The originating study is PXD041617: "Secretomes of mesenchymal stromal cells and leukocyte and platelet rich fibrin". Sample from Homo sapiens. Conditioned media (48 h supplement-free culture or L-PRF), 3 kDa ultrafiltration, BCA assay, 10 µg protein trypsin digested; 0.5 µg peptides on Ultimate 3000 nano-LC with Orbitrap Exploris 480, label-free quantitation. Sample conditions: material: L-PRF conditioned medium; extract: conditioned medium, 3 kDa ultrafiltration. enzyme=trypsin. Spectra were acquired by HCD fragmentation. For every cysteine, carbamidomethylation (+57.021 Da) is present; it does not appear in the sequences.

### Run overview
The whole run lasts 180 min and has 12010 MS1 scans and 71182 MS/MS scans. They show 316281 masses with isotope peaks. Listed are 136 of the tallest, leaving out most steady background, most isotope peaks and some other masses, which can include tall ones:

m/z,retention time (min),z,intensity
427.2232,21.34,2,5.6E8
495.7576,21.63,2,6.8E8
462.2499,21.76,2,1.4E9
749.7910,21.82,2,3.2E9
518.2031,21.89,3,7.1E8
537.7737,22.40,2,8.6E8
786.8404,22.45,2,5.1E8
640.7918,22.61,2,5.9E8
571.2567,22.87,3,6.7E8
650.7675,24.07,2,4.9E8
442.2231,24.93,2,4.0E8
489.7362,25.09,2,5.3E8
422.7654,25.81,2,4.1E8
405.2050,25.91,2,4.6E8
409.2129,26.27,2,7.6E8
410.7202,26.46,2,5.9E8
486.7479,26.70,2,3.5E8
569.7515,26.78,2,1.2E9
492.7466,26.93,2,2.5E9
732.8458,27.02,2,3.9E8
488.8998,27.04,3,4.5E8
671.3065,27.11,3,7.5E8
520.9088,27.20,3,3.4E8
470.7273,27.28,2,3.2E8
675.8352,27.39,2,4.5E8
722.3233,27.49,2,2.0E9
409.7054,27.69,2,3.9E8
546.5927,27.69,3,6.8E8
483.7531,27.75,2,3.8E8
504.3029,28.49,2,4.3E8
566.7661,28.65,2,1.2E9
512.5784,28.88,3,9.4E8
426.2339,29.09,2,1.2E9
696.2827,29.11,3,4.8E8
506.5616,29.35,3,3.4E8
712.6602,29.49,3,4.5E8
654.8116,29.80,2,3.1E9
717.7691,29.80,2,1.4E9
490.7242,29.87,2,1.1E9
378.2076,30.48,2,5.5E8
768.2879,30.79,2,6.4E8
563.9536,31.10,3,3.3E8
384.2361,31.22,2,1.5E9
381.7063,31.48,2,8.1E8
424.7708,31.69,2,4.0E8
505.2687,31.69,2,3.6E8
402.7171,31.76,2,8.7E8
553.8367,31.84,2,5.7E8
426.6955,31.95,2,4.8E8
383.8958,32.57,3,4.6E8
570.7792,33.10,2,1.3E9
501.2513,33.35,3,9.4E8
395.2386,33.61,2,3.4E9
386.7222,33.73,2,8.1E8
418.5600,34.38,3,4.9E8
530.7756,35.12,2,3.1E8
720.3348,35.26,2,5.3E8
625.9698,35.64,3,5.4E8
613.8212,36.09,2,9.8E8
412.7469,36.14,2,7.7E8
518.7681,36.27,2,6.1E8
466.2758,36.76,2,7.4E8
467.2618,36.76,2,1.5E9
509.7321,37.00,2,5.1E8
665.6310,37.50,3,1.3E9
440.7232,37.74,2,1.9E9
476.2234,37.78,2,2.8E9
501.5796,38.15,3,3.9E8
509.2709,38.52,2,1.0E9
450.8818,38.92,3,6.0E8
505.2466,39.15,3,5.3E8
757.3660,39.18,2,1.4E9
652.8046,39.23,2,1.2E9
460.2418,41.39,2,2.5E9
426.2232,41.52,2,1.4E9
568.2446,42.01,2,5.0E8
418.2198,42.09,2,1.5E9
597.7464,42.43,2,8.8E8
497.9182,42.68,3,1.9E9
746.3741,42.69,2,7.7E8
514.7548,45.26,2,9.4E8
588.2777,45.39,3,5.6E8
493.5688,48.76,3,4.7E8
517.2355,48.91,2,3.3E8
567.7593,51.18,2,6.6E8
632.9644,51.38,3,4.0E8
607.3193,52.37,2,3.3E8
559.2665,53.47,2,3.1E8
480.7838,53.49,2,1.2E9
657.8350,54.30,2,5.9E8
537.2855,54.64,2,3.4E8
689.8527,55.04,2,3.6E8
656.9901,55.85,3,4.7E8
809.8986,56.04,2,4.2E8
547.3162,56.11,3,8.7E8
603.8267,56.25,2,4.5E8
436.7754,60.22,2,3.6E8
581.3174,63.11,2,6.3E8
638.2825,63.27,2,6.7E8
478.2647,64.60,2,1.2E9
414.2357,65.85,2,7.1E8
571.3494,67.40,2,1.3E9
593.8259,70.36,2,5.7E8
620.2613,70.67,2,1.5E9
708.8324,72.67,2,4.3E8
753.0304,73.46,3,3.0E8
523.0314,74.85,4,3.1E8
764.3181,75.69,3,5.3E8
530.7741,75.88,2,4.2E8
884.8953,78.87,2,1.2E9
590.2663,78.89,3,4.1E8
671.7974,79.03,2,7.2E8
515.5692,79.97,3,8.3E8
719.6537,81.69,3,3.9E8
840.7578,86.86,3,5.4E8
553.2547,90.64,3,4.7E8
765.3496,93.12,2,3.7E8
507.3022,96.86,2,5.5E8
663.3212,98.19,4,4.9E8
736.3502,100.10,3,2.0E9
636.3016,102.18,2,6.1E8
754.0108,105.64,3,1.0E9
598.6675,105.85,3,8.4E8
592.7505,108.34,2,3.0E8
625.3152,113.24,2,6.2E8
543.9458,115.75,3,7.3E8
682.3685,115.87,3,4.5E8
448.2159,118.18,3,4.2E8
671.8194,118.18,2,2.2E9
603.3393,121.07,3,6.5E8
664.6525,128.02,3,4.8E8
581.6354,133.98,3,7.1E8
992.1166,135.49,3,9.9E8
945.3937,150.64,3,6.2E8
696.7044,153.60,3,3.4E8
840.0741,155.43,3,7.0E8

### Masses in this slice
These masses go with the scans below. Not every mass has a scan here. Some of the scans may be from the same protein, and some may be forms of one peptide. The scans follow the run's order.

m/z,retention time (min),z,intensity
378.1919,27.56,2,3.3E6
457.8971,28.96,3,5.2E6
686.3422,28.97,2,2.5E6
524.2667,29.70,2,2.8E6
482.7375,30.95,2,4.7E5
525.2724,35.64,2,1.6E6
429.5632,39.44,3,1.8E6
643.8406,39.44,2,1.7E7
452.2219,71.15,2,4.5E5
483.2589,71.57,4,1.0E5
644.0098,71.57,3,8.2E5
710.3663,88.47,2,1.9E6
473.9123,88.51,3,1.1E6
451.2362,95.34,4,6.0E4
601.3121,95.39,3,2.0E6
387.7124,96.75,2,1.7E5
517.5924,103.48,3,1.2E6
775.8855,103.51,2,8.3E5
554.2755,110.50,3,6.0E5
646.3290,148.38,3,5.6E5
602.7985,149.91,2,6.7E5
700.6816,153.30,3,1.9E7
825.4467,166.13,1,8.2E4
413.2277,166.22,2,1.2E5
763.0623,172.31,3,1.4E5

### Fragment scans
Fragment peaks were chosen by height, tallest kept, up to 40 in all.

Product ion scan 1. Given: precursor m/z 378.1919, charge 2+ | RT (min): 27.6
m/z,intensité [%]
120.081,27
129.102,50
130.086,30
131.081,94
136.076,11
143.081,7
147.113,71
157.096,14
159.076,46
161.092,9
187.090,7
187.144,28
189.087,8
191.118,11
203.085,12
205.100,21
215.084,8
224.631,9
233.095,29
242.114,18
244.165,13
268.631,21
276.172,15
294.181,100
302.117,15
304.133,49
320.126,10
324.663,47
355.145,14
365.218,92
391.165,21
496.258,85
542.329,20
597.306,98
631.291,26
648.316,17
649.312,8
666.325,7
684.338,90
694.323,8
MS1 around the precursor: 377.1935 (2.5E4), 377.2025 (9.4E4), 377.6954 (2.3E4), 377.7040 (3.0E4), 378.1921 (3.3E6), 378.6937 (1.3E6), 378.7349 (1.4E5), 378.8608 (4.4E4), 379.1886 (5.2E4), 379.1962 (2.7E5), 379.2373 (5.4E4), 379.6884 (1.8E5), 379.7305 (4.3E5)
Fragment assignments: 120.081 [Imm-F], 129.102 [y(1)-H2O], 130.086 [y(1)-NH3], 131.081 [a(2)], 147.113 [y(1)], 159.076 [b(2)], 161.092 [internal-ST-CO], 189.087 [internal-ST], 203.085 [internal-MA], 205.100 [internal-TM-CO], 215.084 [internal-TM-H2O], 233.095 [internal-TM], 242.114 [b(3)-H2O], 276.172 [y(2)-H2O], 294.181 [y(2)], 302.117 [internal-STM-H2O], 304.133 [internal-TMA], 320.126 [internal-STM], 365.218 [y(3)], 391.165 [b(4)], 496.258 [y(4)], 597.306 [y(5)], 666.325 [y(6)-H2O], 684.338 [y(6)]
Hits: {"ASTMAFK": 0.99}
From: Transgelin-2 (TAGLN2, P37802)

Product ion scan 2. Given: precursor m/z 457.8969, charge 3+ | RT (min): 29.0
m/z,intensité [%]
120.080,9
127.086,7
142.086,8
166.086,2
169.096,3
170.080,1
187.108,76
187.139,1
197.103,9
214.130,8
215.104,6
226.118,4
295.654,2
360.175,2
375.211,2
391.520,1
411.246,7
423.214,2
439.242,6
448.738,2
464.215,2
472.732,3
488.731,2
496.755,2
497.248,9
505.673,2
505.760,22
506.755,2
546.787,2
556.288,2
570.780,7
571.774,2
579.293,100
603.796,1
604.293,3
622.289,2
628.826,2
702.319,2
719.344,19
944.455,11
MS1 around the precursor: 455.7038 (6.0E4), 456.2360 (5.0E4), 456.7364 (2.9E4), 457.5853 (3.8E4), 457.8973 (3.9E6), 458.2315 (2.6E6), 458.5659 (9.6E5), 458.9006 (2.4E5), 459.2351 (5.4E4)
Fragment assignments: 120.080 [Imm-F], 166.086 [y(1)], 187.108 [a(2)], 214.130 [internal-GR], 215.104 [b(2)], 226.118 [internal-PQ], 360.175 [y(6)++], 439.242 [internal-GRPQ], 464.215 [y(8)-NH3++], 472.732 [y(8)++], 546.787 [b(10)++], 570.780 [y(10)-NH3++], 579.293 [y(10)++], 603.796 [b(11)++], 622.289 [y(5)], 628.826 [y(11)++], 702.319 [y(6)-NH3], 719.344 [y(6)], 944.455 [y(8)]
Hits: {"DVGRPQPGRENF": 0.99}
From: Transgelin-2 (TAGLN2, P37802)

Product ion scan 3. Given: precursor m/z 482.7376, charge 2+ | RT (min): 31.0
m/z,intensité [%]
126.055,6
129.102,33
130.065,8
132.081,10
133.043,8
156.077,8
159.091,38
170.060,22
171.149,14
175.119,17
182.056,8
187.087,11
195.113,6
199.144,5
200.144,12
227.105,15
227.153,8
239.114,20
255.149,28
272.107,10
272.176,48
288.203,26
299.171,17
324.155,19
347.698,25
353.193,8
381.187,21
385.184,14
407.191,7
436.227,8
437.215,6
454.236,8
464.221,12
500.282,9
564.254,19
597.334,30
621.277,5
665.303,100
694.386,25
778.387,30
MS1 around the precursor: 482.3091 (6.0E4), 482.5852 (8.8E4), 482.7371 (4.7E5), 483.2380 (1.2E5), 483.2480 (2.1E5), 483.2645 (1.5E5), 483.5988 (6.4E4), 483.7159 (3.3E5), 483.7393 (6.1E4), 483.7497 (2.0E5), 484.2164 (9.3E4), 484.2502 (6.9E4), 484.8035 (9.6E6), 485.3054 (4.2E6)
Fragment assignments: 133.043 [Imm-C(cam)], 159.091 [Imm-W], 175.119 [y(1)], 272.176 [a(2)], 324.155 [y(5)-H2O++], 381.187 [y(6)-NH3++], 564.254 [y(4)], 665.303 [y(5)], 778.387 [y(6)]
Hits: {"WITTQCR": 0.98}
From: Transgelin-2 (TAGLN2, P37802)

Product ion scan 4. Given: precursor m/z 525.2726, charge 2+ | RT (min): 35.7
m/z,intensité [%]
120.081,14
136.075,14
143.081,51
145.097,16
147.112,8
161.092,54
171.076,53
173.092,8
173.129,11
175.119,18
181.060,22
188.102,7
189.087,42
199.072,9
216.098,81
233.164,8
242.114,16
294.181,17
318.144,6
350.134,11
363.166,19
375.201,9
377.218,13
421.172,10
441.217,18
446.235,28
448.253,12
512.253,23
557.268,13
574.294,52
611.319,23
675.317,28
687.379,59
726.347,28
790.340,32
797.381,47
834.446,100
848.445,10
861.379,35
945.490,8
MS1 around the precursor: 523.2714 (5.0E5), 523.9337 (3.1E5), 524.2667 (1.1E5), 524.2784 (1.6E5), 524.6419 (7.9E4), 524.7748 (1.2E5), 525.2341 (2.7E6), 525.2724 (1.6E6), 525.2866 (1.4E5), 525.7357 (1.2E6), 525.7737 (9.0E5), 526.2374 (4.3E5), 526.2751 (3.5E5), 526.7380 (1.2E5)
Fragment assignments: 120.081 [Imm-F], 143.081 [internal-AA], 175.119 [y(1)], 188.102 [a(2)], 199.072 [b(2)-NH3], 216.098 [b(2)], 363.166 [b(3)], 375.201 [y(3)], 446.235 [y(4)], 557.268 [y(5)-NH3], 574.294 [y(5)], 687.379 [y(6)], 834.446 [y(7)]
Hits: {"SQFLQAAER": 0.99}
From: Transgelin-2 (TAGLN2, P37802)

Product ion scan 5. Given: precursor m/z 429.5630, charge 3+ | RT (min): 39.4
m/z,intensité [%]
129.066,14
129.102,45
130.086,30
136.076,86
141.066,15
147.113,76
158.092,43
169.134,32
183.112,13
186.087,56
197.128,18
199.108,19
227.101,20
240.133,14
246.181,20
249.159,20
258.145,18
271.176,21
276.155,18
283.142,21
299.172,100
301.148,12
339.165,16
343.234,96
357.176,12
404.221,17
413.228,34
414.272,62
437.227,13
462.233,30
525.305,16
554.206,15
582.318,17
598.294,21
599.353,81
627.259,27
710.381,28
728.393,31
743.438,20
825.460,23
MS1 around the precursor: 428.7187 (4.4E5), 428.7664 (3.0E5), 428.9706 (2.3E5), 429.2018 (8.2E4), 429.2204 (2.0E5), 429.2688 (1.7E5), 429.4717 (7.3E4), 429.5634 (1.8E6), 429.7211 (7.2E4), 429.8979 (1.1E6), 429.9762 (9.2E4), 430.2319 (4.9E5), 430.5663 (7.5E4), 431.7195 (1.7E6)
Fragment assignments: 129.102 [y(1)-H2O], 130.086 [y(1)-NH3], 136.076 [Imm-Y], 147.113 [y(1)], 158.092 [a(2)], 169.134 [internal-PV-CO], 186.087 [b(2)], 197.128 [internal-PV], 199.108 [internal-PE-CO], 227.101 [internal-PE], 246.181 [y(2)], 271.176 [a(3)], 299.172 [b(3)], 343.234 [y(3)], 404.221 [y(8)-H2O++], 413.228 [y(8)++], 414.272 [y(4)], 462.233 [b(4)], 525.305 [y(5)-NH3], 582.318 [y(6)-NH3], 599.353 [y(6)], 710.381 [y(7)-H2O], 728.393 [y(7)]
Hits: {"NALYPEGQAPVK": 0.99}
From: Transgelin-2 (TAGLN2, P37802)

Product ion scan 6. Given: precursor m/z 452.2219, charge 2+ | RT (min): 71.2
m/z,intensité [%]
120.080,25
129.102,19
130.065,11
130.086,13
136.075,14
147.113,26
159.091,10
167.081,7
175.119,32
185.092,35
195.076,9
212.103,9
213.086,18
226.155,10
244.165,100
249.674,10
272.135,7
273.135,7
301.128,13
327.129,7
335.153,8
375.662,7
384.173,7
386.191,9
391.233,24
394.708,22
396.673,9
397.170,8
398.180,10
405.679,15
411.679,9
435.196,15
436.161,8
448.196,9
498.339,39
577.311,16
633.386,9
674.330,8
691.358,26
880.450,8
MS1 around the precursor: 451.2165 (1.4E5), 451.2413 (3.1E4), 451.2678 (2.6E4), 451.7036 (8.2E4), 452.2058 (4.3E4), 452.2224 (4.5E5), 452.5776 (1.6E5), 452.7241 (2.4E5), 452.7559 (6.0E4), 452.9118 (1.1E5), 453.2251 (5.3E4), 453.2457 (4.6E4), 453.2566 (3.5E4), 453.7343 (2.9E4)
Fragment assignments: 120.080 [Imm-F], 129.102 [y(1)-H2O], 130.086 [y(1)-NH3], 147.113 [y(1)], 159.091 [Imm-W], 185.092 [a(2)], 195.076 [b(2)-H2O], 212.103 [internal-PN], 213.086 [b(2)], 226.155 [y(2)-H2O], 244.165 [y(2)], 273.135 [internal-NW-CO], 301.128 [internal-NW], 327.129 [b(3)], 386.191 [y(6)-NH3++], 391.233 [y(3)], 394.708 [y(6)++], 398.180 [internal-PNW], 448.196 [internal-NWF], 577.311 [y(4)], 674.330 [y(5)-NH3], 691.358 [y(5)]
Hits: {"DPNWFPK": 0.99}
From: Transgelin-2 (TAGLN2, P37802)

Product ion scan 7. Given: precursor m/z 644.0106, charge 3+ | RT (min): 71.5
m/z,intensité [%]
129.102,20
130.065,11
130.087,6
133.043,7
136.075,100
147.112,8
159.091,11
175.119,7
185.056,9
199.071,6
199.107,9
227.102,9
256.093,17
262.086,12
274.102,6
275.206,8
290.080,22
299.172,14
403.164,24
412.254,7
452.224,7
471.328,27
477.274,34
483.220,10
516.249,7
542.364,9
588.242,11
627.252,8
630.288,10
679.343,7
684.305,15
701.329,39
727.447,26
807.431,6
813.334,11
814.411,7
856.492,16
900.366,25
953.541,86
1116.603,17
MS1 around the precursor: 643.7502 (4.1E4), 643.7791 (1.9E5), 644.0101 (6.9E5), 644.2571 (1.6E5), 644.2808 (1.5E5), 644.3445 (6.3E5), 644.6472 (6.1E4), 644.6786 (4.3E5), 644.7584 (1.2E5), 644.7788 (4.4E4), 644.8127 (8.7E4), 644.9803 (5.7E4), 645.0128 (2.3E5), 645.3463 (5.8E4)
Fragment assignments: 129.102 [y(1)-H2O], 130.087 [y(1)-NH3], 133.043 [a(1)], 136.075 [Imm-Y], 147.112 [y(1)], 199.107 [internal-PE-CO], 227.102 [internal-PE], 262.086 [a(2)], 275.206 [y(2)], 290.080 [b(2)], 299.172 [internal-INA], 403.164 [b(3)], 412.254 [internal-LINA], 471.328 [y(4)], 477.274 [y(9)++], 483.220 [internal-PEGQA], 516.249 [b(4)], 542.364 [y(5)], 630.288 [b(5)], 684.305 [b(6)-NH3], 701.329 [b(6)], 727.447 [y(7)], 814.411 [b(7)], 856.492 [y(8)], 953.541 [y(9)], 1116.603 [y(10)]
Hits: {"CELINALYPEGQAPVKK": 0.99}
From: Transgelin-2 (TAGLN2, P37802)

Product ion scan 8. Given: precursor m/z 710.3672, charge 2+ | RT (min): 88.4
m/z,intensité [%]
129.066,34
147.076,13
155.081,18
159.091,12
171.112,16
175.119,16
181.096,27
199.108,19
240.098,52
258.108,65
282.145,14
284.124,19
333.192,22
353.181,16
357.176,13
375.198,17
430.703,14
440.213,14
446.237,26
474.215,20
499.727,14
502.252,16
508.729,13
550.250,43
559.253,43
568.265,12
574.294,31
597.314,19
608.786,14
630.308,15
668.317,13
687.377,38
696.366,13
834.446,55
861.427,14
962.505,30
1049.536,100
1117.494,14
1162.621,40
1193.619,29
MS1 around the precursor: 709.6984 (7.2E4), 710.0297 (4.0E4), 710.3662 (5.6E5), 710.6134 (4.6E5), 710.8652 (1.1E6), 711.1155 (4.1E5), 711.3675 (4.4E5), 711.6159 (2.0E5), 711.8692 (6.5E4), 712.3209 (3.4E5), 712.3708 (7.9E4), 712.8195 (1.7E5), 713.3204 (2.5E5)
Compared with scan 4, this peptide measures about 370.19 Da heavier. The peaks in common include scan 4's y(1), y(3), y(4), y(5), y(6) and y(7).
Fragment assignments: 175.119 [y(1)], 240.098 [b(2)-H2O], 258.108 [b(2)], 353.181 [b(3)-H2O], 375.198 [y(3)], 440.213 [b(4)-H2O], 446.237 [y(4)], 574.294 [y(5)], 687.377 [y(6)], 834.446 [y(7)], 962.505 [y(8)], 1049.536 [y(9)], 1162.621 [y(10)]
Hits: {"EQISQFLQAAER": 0.99}
From: Transgelin-2 (TAGLN2, P37802)

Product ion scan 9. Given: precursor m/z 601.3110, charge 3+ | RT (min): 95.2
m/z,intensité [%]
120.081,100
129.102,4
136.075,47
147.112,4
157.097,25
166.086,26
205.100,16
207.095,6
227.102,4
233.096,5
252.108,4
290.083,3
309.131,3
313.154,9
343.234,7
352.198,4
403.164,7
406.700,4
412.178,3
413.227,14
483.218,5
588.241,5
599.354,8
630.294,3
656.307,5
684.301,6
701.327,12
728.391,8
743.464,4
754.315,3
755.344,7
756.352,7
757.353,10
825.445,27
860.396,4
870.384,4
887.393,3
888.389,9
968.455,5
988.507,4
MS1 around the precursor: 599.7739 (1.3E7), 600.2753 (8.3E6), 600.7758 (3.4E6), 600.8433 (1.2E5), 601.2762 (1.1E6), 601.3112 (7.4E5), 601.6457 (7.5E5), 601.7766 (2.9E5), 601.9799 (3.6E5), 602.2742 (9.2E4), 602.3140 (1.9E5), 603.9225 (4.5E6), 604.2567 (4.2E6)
Against scan 7, this peptide measures about 128.10 Da lighter. The peaks in common include that scan's b(2), b(3), b(5), b(6) and y(1). Shifted by that mass, divided by the ion's charge: scan 7's y(4) to 343.234 (y(3) here), y(7) to 599.354 (y(6) here), y(8) to 728.391 (y(7) here), y(9) to 825.445 (y(8) here), y(9)++ to 413.227 (y(8)++ here).
Fragment assignments: 129.102 [y(1)-H2O], 136.075 [Imm-Y], 147.112 [y(1)], 290.083 [b(2)], 343.234 [y(3)], 403.164 [b(3)], 413.227 [y(8)++], 483.218 [internal-PEGQA], 599.354 [y(6)], 630.294 [b(5)], 684.301 [b(6)-NH3], 701.327 [b(6)], 728.391 [y(7)], 825.445 [y(8)], 988.507 [y(9)]
Hits: {"CELINALYPEGQAPVK": 0.99}
From: Transgelin-2 (TAGLN2, P37802)

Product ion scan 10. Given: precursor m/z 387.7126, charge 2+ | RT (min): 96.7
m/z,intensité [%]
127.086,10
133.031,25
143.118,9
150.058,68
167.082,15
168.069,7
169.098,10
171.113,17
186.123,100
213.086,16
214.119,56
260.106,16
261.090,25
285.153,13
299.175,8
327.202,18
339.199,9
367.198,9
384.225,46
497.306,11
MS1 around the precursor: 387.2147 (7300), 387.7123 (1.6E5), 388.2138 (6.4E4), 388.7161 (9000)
Fragment assignments: 143.118 [internal-IG-CO], 150.058 [y(1)], 171.113 [internal-IG], 186.123 [a(2)], 214.119 [b(2)], 260.106 [y(2)-H2O], 261.090 [y(2)-NH3], 327.202 [b(3)], 367.198 [b(4)-NH3], 384.225 [b(4)], 497.306 [b(5)]
Hits: {"NVIGLQM": 0.98}
From: Transgelin-2 (TAGLN2, P37802) (or a close relative)

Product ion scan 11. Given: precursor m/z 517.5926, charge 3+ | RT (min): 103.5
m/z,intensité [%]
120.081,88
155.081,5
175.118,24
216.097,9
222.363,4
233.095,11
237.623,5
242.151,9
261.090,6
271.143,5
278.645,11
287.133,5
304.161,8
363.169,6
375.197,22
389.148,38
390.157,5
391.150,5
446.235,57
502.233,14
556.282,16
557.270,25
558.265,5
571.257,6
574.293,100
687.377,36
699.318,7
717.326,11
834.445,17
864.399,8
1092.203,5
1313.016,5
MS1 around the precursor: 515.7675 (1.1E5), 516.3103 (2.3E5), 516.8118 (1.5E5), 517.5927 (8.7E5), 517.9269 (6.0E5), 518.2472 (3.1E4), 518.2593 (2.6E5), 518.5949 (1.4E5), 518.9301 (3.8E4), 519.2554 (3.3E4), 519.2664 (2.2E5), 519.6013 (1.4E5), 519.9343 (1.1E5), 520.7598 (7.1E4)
Compared with scan 8, this peptide measures about 131.04 Da heavier. Recurring here: that scan's y(1), y(3), y(4), y(5), y(6) and y(7). Shifted by that mass: scan 8's b(2) to 389.148 (b(3) here).
Fragment assignments: 120.081 [Imm-F], 175.118 [y(1)], 216.097 [internal-SQ], 233.095 [a(2)], 242.151 [internal-QI], 261.090 [b(2)], 278.645 [y(5)-H2O++], 287.133 [y(2)-NH3], 304.161 [y(2)], 375.197 [y(3)], 389.148 [b(3)], 446.235 [y(4)], 502.233 [b(4)], 556.282 [y(5)-H2O], 557.270 [y(5)-NH3], 571.257 [b(5)-H2O], 574.293 [y(5)], 687.377 [y(6)], 699.318 [b(6)-H2O], 717.326 [b(6)], 834.445 [y(7)]
Hits: {"MEQISQFLQAAER": 0.99}
From: Transgelin-2 (TAGLN2, P37802)

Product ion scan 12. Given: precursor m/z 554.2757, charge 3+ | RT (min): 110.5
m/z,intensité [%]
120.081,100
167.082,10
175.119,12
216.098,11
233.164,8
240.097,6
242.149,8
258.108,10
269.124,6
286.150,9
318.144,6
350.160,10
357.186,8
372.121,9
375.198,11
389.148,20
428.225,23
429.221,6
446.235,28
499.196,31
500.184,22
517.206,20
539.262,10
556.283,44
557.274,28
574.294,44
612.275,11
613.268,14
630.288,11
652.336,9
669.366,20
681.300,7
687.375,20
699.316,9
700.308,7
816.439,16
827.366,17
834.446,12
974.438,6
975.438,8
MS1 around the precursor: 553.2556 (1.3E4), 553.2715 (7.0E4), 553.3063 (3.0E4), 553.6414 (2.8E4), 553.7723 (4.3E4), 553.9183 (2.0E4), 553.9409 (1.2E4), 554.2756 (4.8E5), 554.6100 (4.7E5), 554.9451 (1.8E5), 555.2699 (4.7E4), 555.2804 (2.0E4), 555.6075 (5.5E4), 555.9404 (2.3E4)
Fragment assignments: none
Hits: unknown

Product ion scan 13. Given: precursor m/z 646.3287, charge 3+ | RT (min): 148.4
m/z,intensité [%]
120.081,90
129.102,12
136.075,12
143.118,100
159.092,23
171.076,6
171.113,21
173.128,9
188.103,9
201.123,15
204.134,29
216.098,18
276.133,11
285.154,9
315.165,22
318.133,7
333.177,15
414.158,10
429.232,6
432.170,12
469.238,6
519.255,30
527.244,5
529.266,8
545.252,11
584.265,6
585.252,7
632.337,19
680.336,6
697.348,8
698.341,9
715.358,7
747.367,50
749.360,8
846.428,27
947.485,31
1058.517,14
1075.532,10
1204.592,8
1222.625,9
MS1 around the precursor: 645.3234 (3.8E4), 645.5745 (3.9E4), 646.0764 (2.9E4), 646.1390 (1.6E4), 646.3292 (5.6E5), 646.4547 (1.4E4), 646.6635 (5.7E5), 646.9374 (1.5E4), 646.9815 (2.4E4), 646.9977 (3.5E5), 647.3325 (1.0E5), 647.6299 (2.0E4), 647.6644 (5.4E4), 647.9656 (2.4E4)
Fragment assignments: 120.081 [Imm-F], 129.102 [y(1)-H2O], 143.118 [a(2)], 159.092 [Imm-W], 171.113 [b(2)], 173.128 [internal-TV-CO], 188.103 [internal-NT-CO], 201.123 [internal-TV], 204.134 [y(2)], 216.098 [internal-NT], 276.133 [internal-FQ], 285.154 [b(3)], 315.165 [y(3)-H2O], 333.177 [y(3)], 429.232 [internal-TVDL], 432.170 [internal-NTTD], 469.238 [b(5)-H2O], 519.255 [y(4)], 529.266 [y(9)-H2O++], 584.265 [b(6)-H2O], 585.252 [b(6)-NH3], 632.337 [y(5)], 697.348 [b(7)-H2O], 698.341 [b(7)-NH3], 715.358 [b(7)], 747.367 [y(6)], 846.428 [y(7)], 947.485 [y(8)], 1058.517 [y(9)-NH3], 1075.532 [y(9)], 1204.592 [y(10)-H2O], 1222.625 [y(10)]
Hits: {"GINTTDIFQTVDLWEGK": 0.99}
From: Transgelin-2 (TAGLN2, P37802)

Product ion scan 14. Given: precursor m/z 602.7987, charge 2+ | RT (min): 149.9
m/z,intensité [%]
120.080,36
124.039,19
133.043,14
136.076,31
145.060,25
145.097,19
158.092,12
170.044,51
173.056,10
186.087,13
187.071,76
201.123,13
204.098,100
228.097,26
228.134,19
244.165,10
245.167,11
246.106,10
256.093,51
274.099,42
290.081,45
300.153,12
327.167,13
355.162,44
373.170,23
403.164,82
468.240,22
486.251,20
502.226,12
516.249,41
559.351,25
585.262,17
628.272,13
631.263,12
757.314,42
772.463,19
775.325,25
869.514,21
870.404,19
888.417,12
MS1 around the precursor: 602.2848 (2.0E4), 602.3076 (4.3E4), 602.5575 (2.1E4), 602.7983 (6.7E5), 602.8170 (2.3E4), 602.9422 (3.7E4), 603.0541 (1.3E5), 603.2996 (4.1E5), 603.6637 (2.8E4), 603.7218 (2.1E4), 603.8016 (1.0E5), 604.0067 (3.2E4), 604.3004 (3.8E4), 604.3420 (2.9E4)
Fragment assignments: 133.043 [Imm-C(cam)], 145.060 [a(2)], 173.056 [b(2)], 186.087 [y(2)-H2O], 187.071 [y(2)-NH3], 201.123 [internal-TV], 204.098 [y(2)], 228.134 [internal-IN], 246.106 [a(3)], 256.093 [b(3)-H2O], 274.099 [b(3)], 290.081 [internal-CE], 300.153 [y(3)-NH3], 355.162 [b(4)-H2O], 373.170 [b(4)], 403.164 [internal-LCE], 468.240 [b(5)-H2O], 486.251 [b(5)], 516.249 [internal-LCEL], 628.272 [b(6)-H2O], 757.314 [b(7)-H2O], 775.325 [b(7)], 870.404 [b(8)-H2O], 888.417 [b(8)]
Hits: {"DGTVLCELINA": 0.99}
From: Transgelin-2 (TAGLN2, P37802)

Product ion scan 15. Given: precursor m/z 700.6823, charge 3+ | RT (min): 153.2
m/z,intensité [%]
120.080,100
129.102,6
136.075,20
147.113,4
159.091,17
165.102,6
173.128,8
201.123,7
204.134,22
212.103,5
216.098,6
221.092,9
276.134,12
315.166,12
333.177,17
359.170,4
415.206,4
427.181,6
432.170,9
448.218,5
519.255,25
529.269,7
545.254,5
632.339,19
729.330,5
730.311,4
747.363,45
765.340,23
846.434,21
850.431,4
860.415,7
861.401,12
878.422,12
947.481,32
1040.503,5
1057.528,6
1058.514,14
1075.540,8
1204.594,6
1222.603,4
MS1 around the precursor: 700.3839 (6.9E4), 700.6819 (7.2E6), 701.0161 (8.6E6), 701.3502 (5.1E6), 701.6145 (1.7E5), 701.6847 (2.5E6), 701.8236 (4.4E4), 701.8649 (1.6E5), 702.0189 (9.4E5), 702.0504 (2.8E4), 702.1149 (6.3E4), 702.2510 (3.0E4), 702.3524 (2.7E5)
Compared with scan 13, this peptide measures about 163.06 Da heavier. The peaks in common include that scan's y(3), y(4), y(5), y(6), y(7), y(8), y(9) and y(10). Shifted by that mass: that scan's b(3) to 448.218 (b(4) here), b(7) to 878.422 (b(8) here).
Fragment assignments: 120.080 [Imm-F], 129.102 [y(1)-H2O], 136.075 [Imm-Y], 147.113 [y(1)], 159.091 [Imm-W], 173.128 [internal-TV-CO], 201.123 [internal-TV], 204.134 [y(2)], 216.098 [internal-NT], 221.092 [b(2)], 276.134 [internal-FQ], 315.166 [y(3)-H2O], 333.177 [y(3)], 415.206 [y(7)-NH3++], 432.170 [internal-NTTD], 448.218 [b(4)], 519.255 [y(4)], 529.269 [y(9)-H2O++], 632.339 [y(5)], 747.363 [y(6)], 765.340 [b(7)], 846.434 [y(7)], 850.431 [a(8)], 860.415 [b(8)-H2O], 861.401 [b(8)-NH3], 878.422 [b(8)], 947.481 [y(8)], 1057.528 [y(9)-H2O], 1058.514 [y(9)-NH3], 1075.540 [y(9)], 1204.594 [y(10)-H2O], 1222.603 [y(10)]
Hits: {"YGINTTDIFQTVDLWEGK": 0.99}
From: Transgelin-2 (TAGLN2, P37802)

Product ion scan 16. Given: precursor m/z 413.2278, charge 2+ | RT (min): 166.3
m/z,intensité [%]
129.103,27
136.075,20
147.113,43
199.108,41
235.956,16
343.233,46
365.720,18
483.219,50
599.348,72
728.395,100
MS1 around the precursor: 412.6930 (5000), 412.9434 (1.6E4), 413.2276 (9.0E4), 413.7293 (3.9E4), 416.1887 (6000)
Relative to scan 5, this peptide measures about 461.23 Da lighter. The peaks in common include scan 5's y(1), y(3), y(6) and y(7).
Fragment assignments: 129.103 [y(1)-H2O], 147.113 [y(1)], 199.108 [a(2)], 343.233 [y(3)], 483.219 [b(5)], 599.348 [y(6)], 728.395 [y(7)]
Hits: {"PEGQAPVK": 0.99}
From: Transgelin-2 (TAGLN2, P37802)

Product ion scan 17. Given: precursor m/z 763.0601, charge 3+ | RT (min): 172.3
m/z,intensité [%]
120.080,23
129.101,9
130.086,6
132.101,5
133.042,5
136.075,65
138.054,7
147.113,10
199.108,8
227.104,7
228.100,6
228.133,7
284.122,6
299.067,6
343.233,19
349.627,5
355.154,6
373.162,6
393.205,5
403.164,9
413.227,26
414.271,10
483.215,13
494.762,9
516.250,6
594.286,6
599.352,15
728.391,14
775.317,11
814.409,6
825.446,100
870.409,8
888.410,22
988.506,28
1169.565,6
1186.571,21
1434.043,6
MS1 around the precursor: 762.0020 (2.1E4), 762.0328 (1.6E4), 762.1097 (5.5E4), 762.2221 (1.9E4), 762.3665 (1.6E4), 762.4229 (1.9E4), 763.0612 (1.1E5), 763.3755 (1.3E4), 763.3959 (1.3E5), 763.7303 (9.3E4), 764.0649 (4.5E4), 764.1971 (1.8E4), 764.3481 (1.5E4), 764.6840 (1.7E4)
Against scan 9, the neutral mass is about 485.25 Da heavier. Shared peaks include that scan's y(1), y(3), y(6), y(7), y(8), y(8)++ and y(9). Shifted by that mass: scan 9's b(2) to 775.317 (b(7) here), b(3) to 888.410 (b(8) here), b(6) to 1186.571 (b(11) here).
Fragment assignments: 129.101 [y(1)-H2O], 130.086 [y(1)-NH3], 133.042 [Imm-C(cam)], 136.075 [Imm-Y], 147.113 [y(1)], 199.108 [internal-PE-CO], 227.104 [internal-PE], 228.133 [internal-IN], 284.122 [internal-PEG], 343.233 [y(3)], 355.154 [b(4)-H2O], 403.164 [internal-LCE], 413.227 [y(8)++], 414.271 [y(4)], 483.215 [internal-PEGQA], 494.762 [y(9)++], 516.250 [internal-LCEL], 599.352 [y(6)], 728.391 [y(7)], 775.317 [b(7)], 825.446 [y(8)], 870.409 [b(8)-H2O], 888.410 [b(8)], 988.506 [y(9)], 1169.565 [b(11)-NH3], 1186.571 [b(11)]
Hits: {"DGTVLCELINALYPEGQAPVK": 0.99}
From: Transgelin-2 (TAGLN2, P37802)

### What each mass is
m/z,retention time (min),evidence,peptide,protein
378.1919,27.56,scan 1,ASTMAFK,TAGLN2
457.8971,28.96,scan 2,DVGRPQPGRENF,TAGLN2
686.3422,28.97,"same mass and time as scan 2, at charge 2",DVGRPQPGRENF,TAGLN2
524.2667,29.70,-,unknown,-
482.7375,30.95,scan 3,WITTQCR,TAGLN2
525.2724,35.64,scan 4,SQFLQAAER,TAGLN2
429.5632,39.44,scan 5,NALYPEGQAPVK,TAGLN2
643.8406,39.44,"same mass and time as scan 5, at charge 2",NALYPEGQAPVK,TAGLN2
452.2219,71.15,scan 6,DPNWFPK,TAGLN2
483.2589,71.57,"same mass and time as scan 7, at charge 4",CELINALYPEGQAPVKK,TAGLN2
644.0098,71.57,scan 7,CELINALYPEGQAPVKK,TAGLN2
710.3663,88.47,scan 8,EQISQFLQAAER,TAGLN2
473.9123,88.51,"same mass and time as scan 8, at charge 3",EQISQFLQAAER,TAGLN2
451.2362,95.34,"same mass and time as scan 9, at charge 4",CELINALYPEGQAPVK,TAGLN2
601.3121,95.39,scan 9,CELINALYPEGQAPVK,TAGLN2
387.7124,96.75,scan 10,NVIGLQM,TAGLN2 (or a close relative)
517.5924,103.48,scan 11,MEQISQFLQAAER,TAGLN2
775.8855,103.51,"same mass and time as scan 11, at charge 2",MEQISQFLQAAER,TAGLN2
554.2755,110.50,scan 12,unknown,-
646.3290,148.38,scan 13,GINTTDIFQTVDLWEGK,TAGLN2
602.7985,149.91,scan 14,DGTVLCELINA,TAGLN2
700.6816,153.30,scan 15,YGINTTDIFQTVDLWEGK,TAGLN2
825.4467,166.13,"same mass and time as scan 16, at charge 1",PEGQAPVK,TAGLN2
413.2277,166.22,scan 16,PEGQAPVK,TAGLN2
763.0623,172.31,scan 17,DGTVLCELINALYPEGQAPVK,TAGLN2

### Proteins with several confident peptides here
- Scans 1, 2, 3, 4, 5, 6, 7, 8, 9, 10, 11, 13, 14, 15, 16 and 17: 16 peptides of Transgelin-2 (TAGLN2, P37802). These scans cover residues 33-39, 41-52, 58-79, 82-88, 90-120, 147-153 and 172-178 of its 199 residues. 1 of the peptides could also come from a close relative.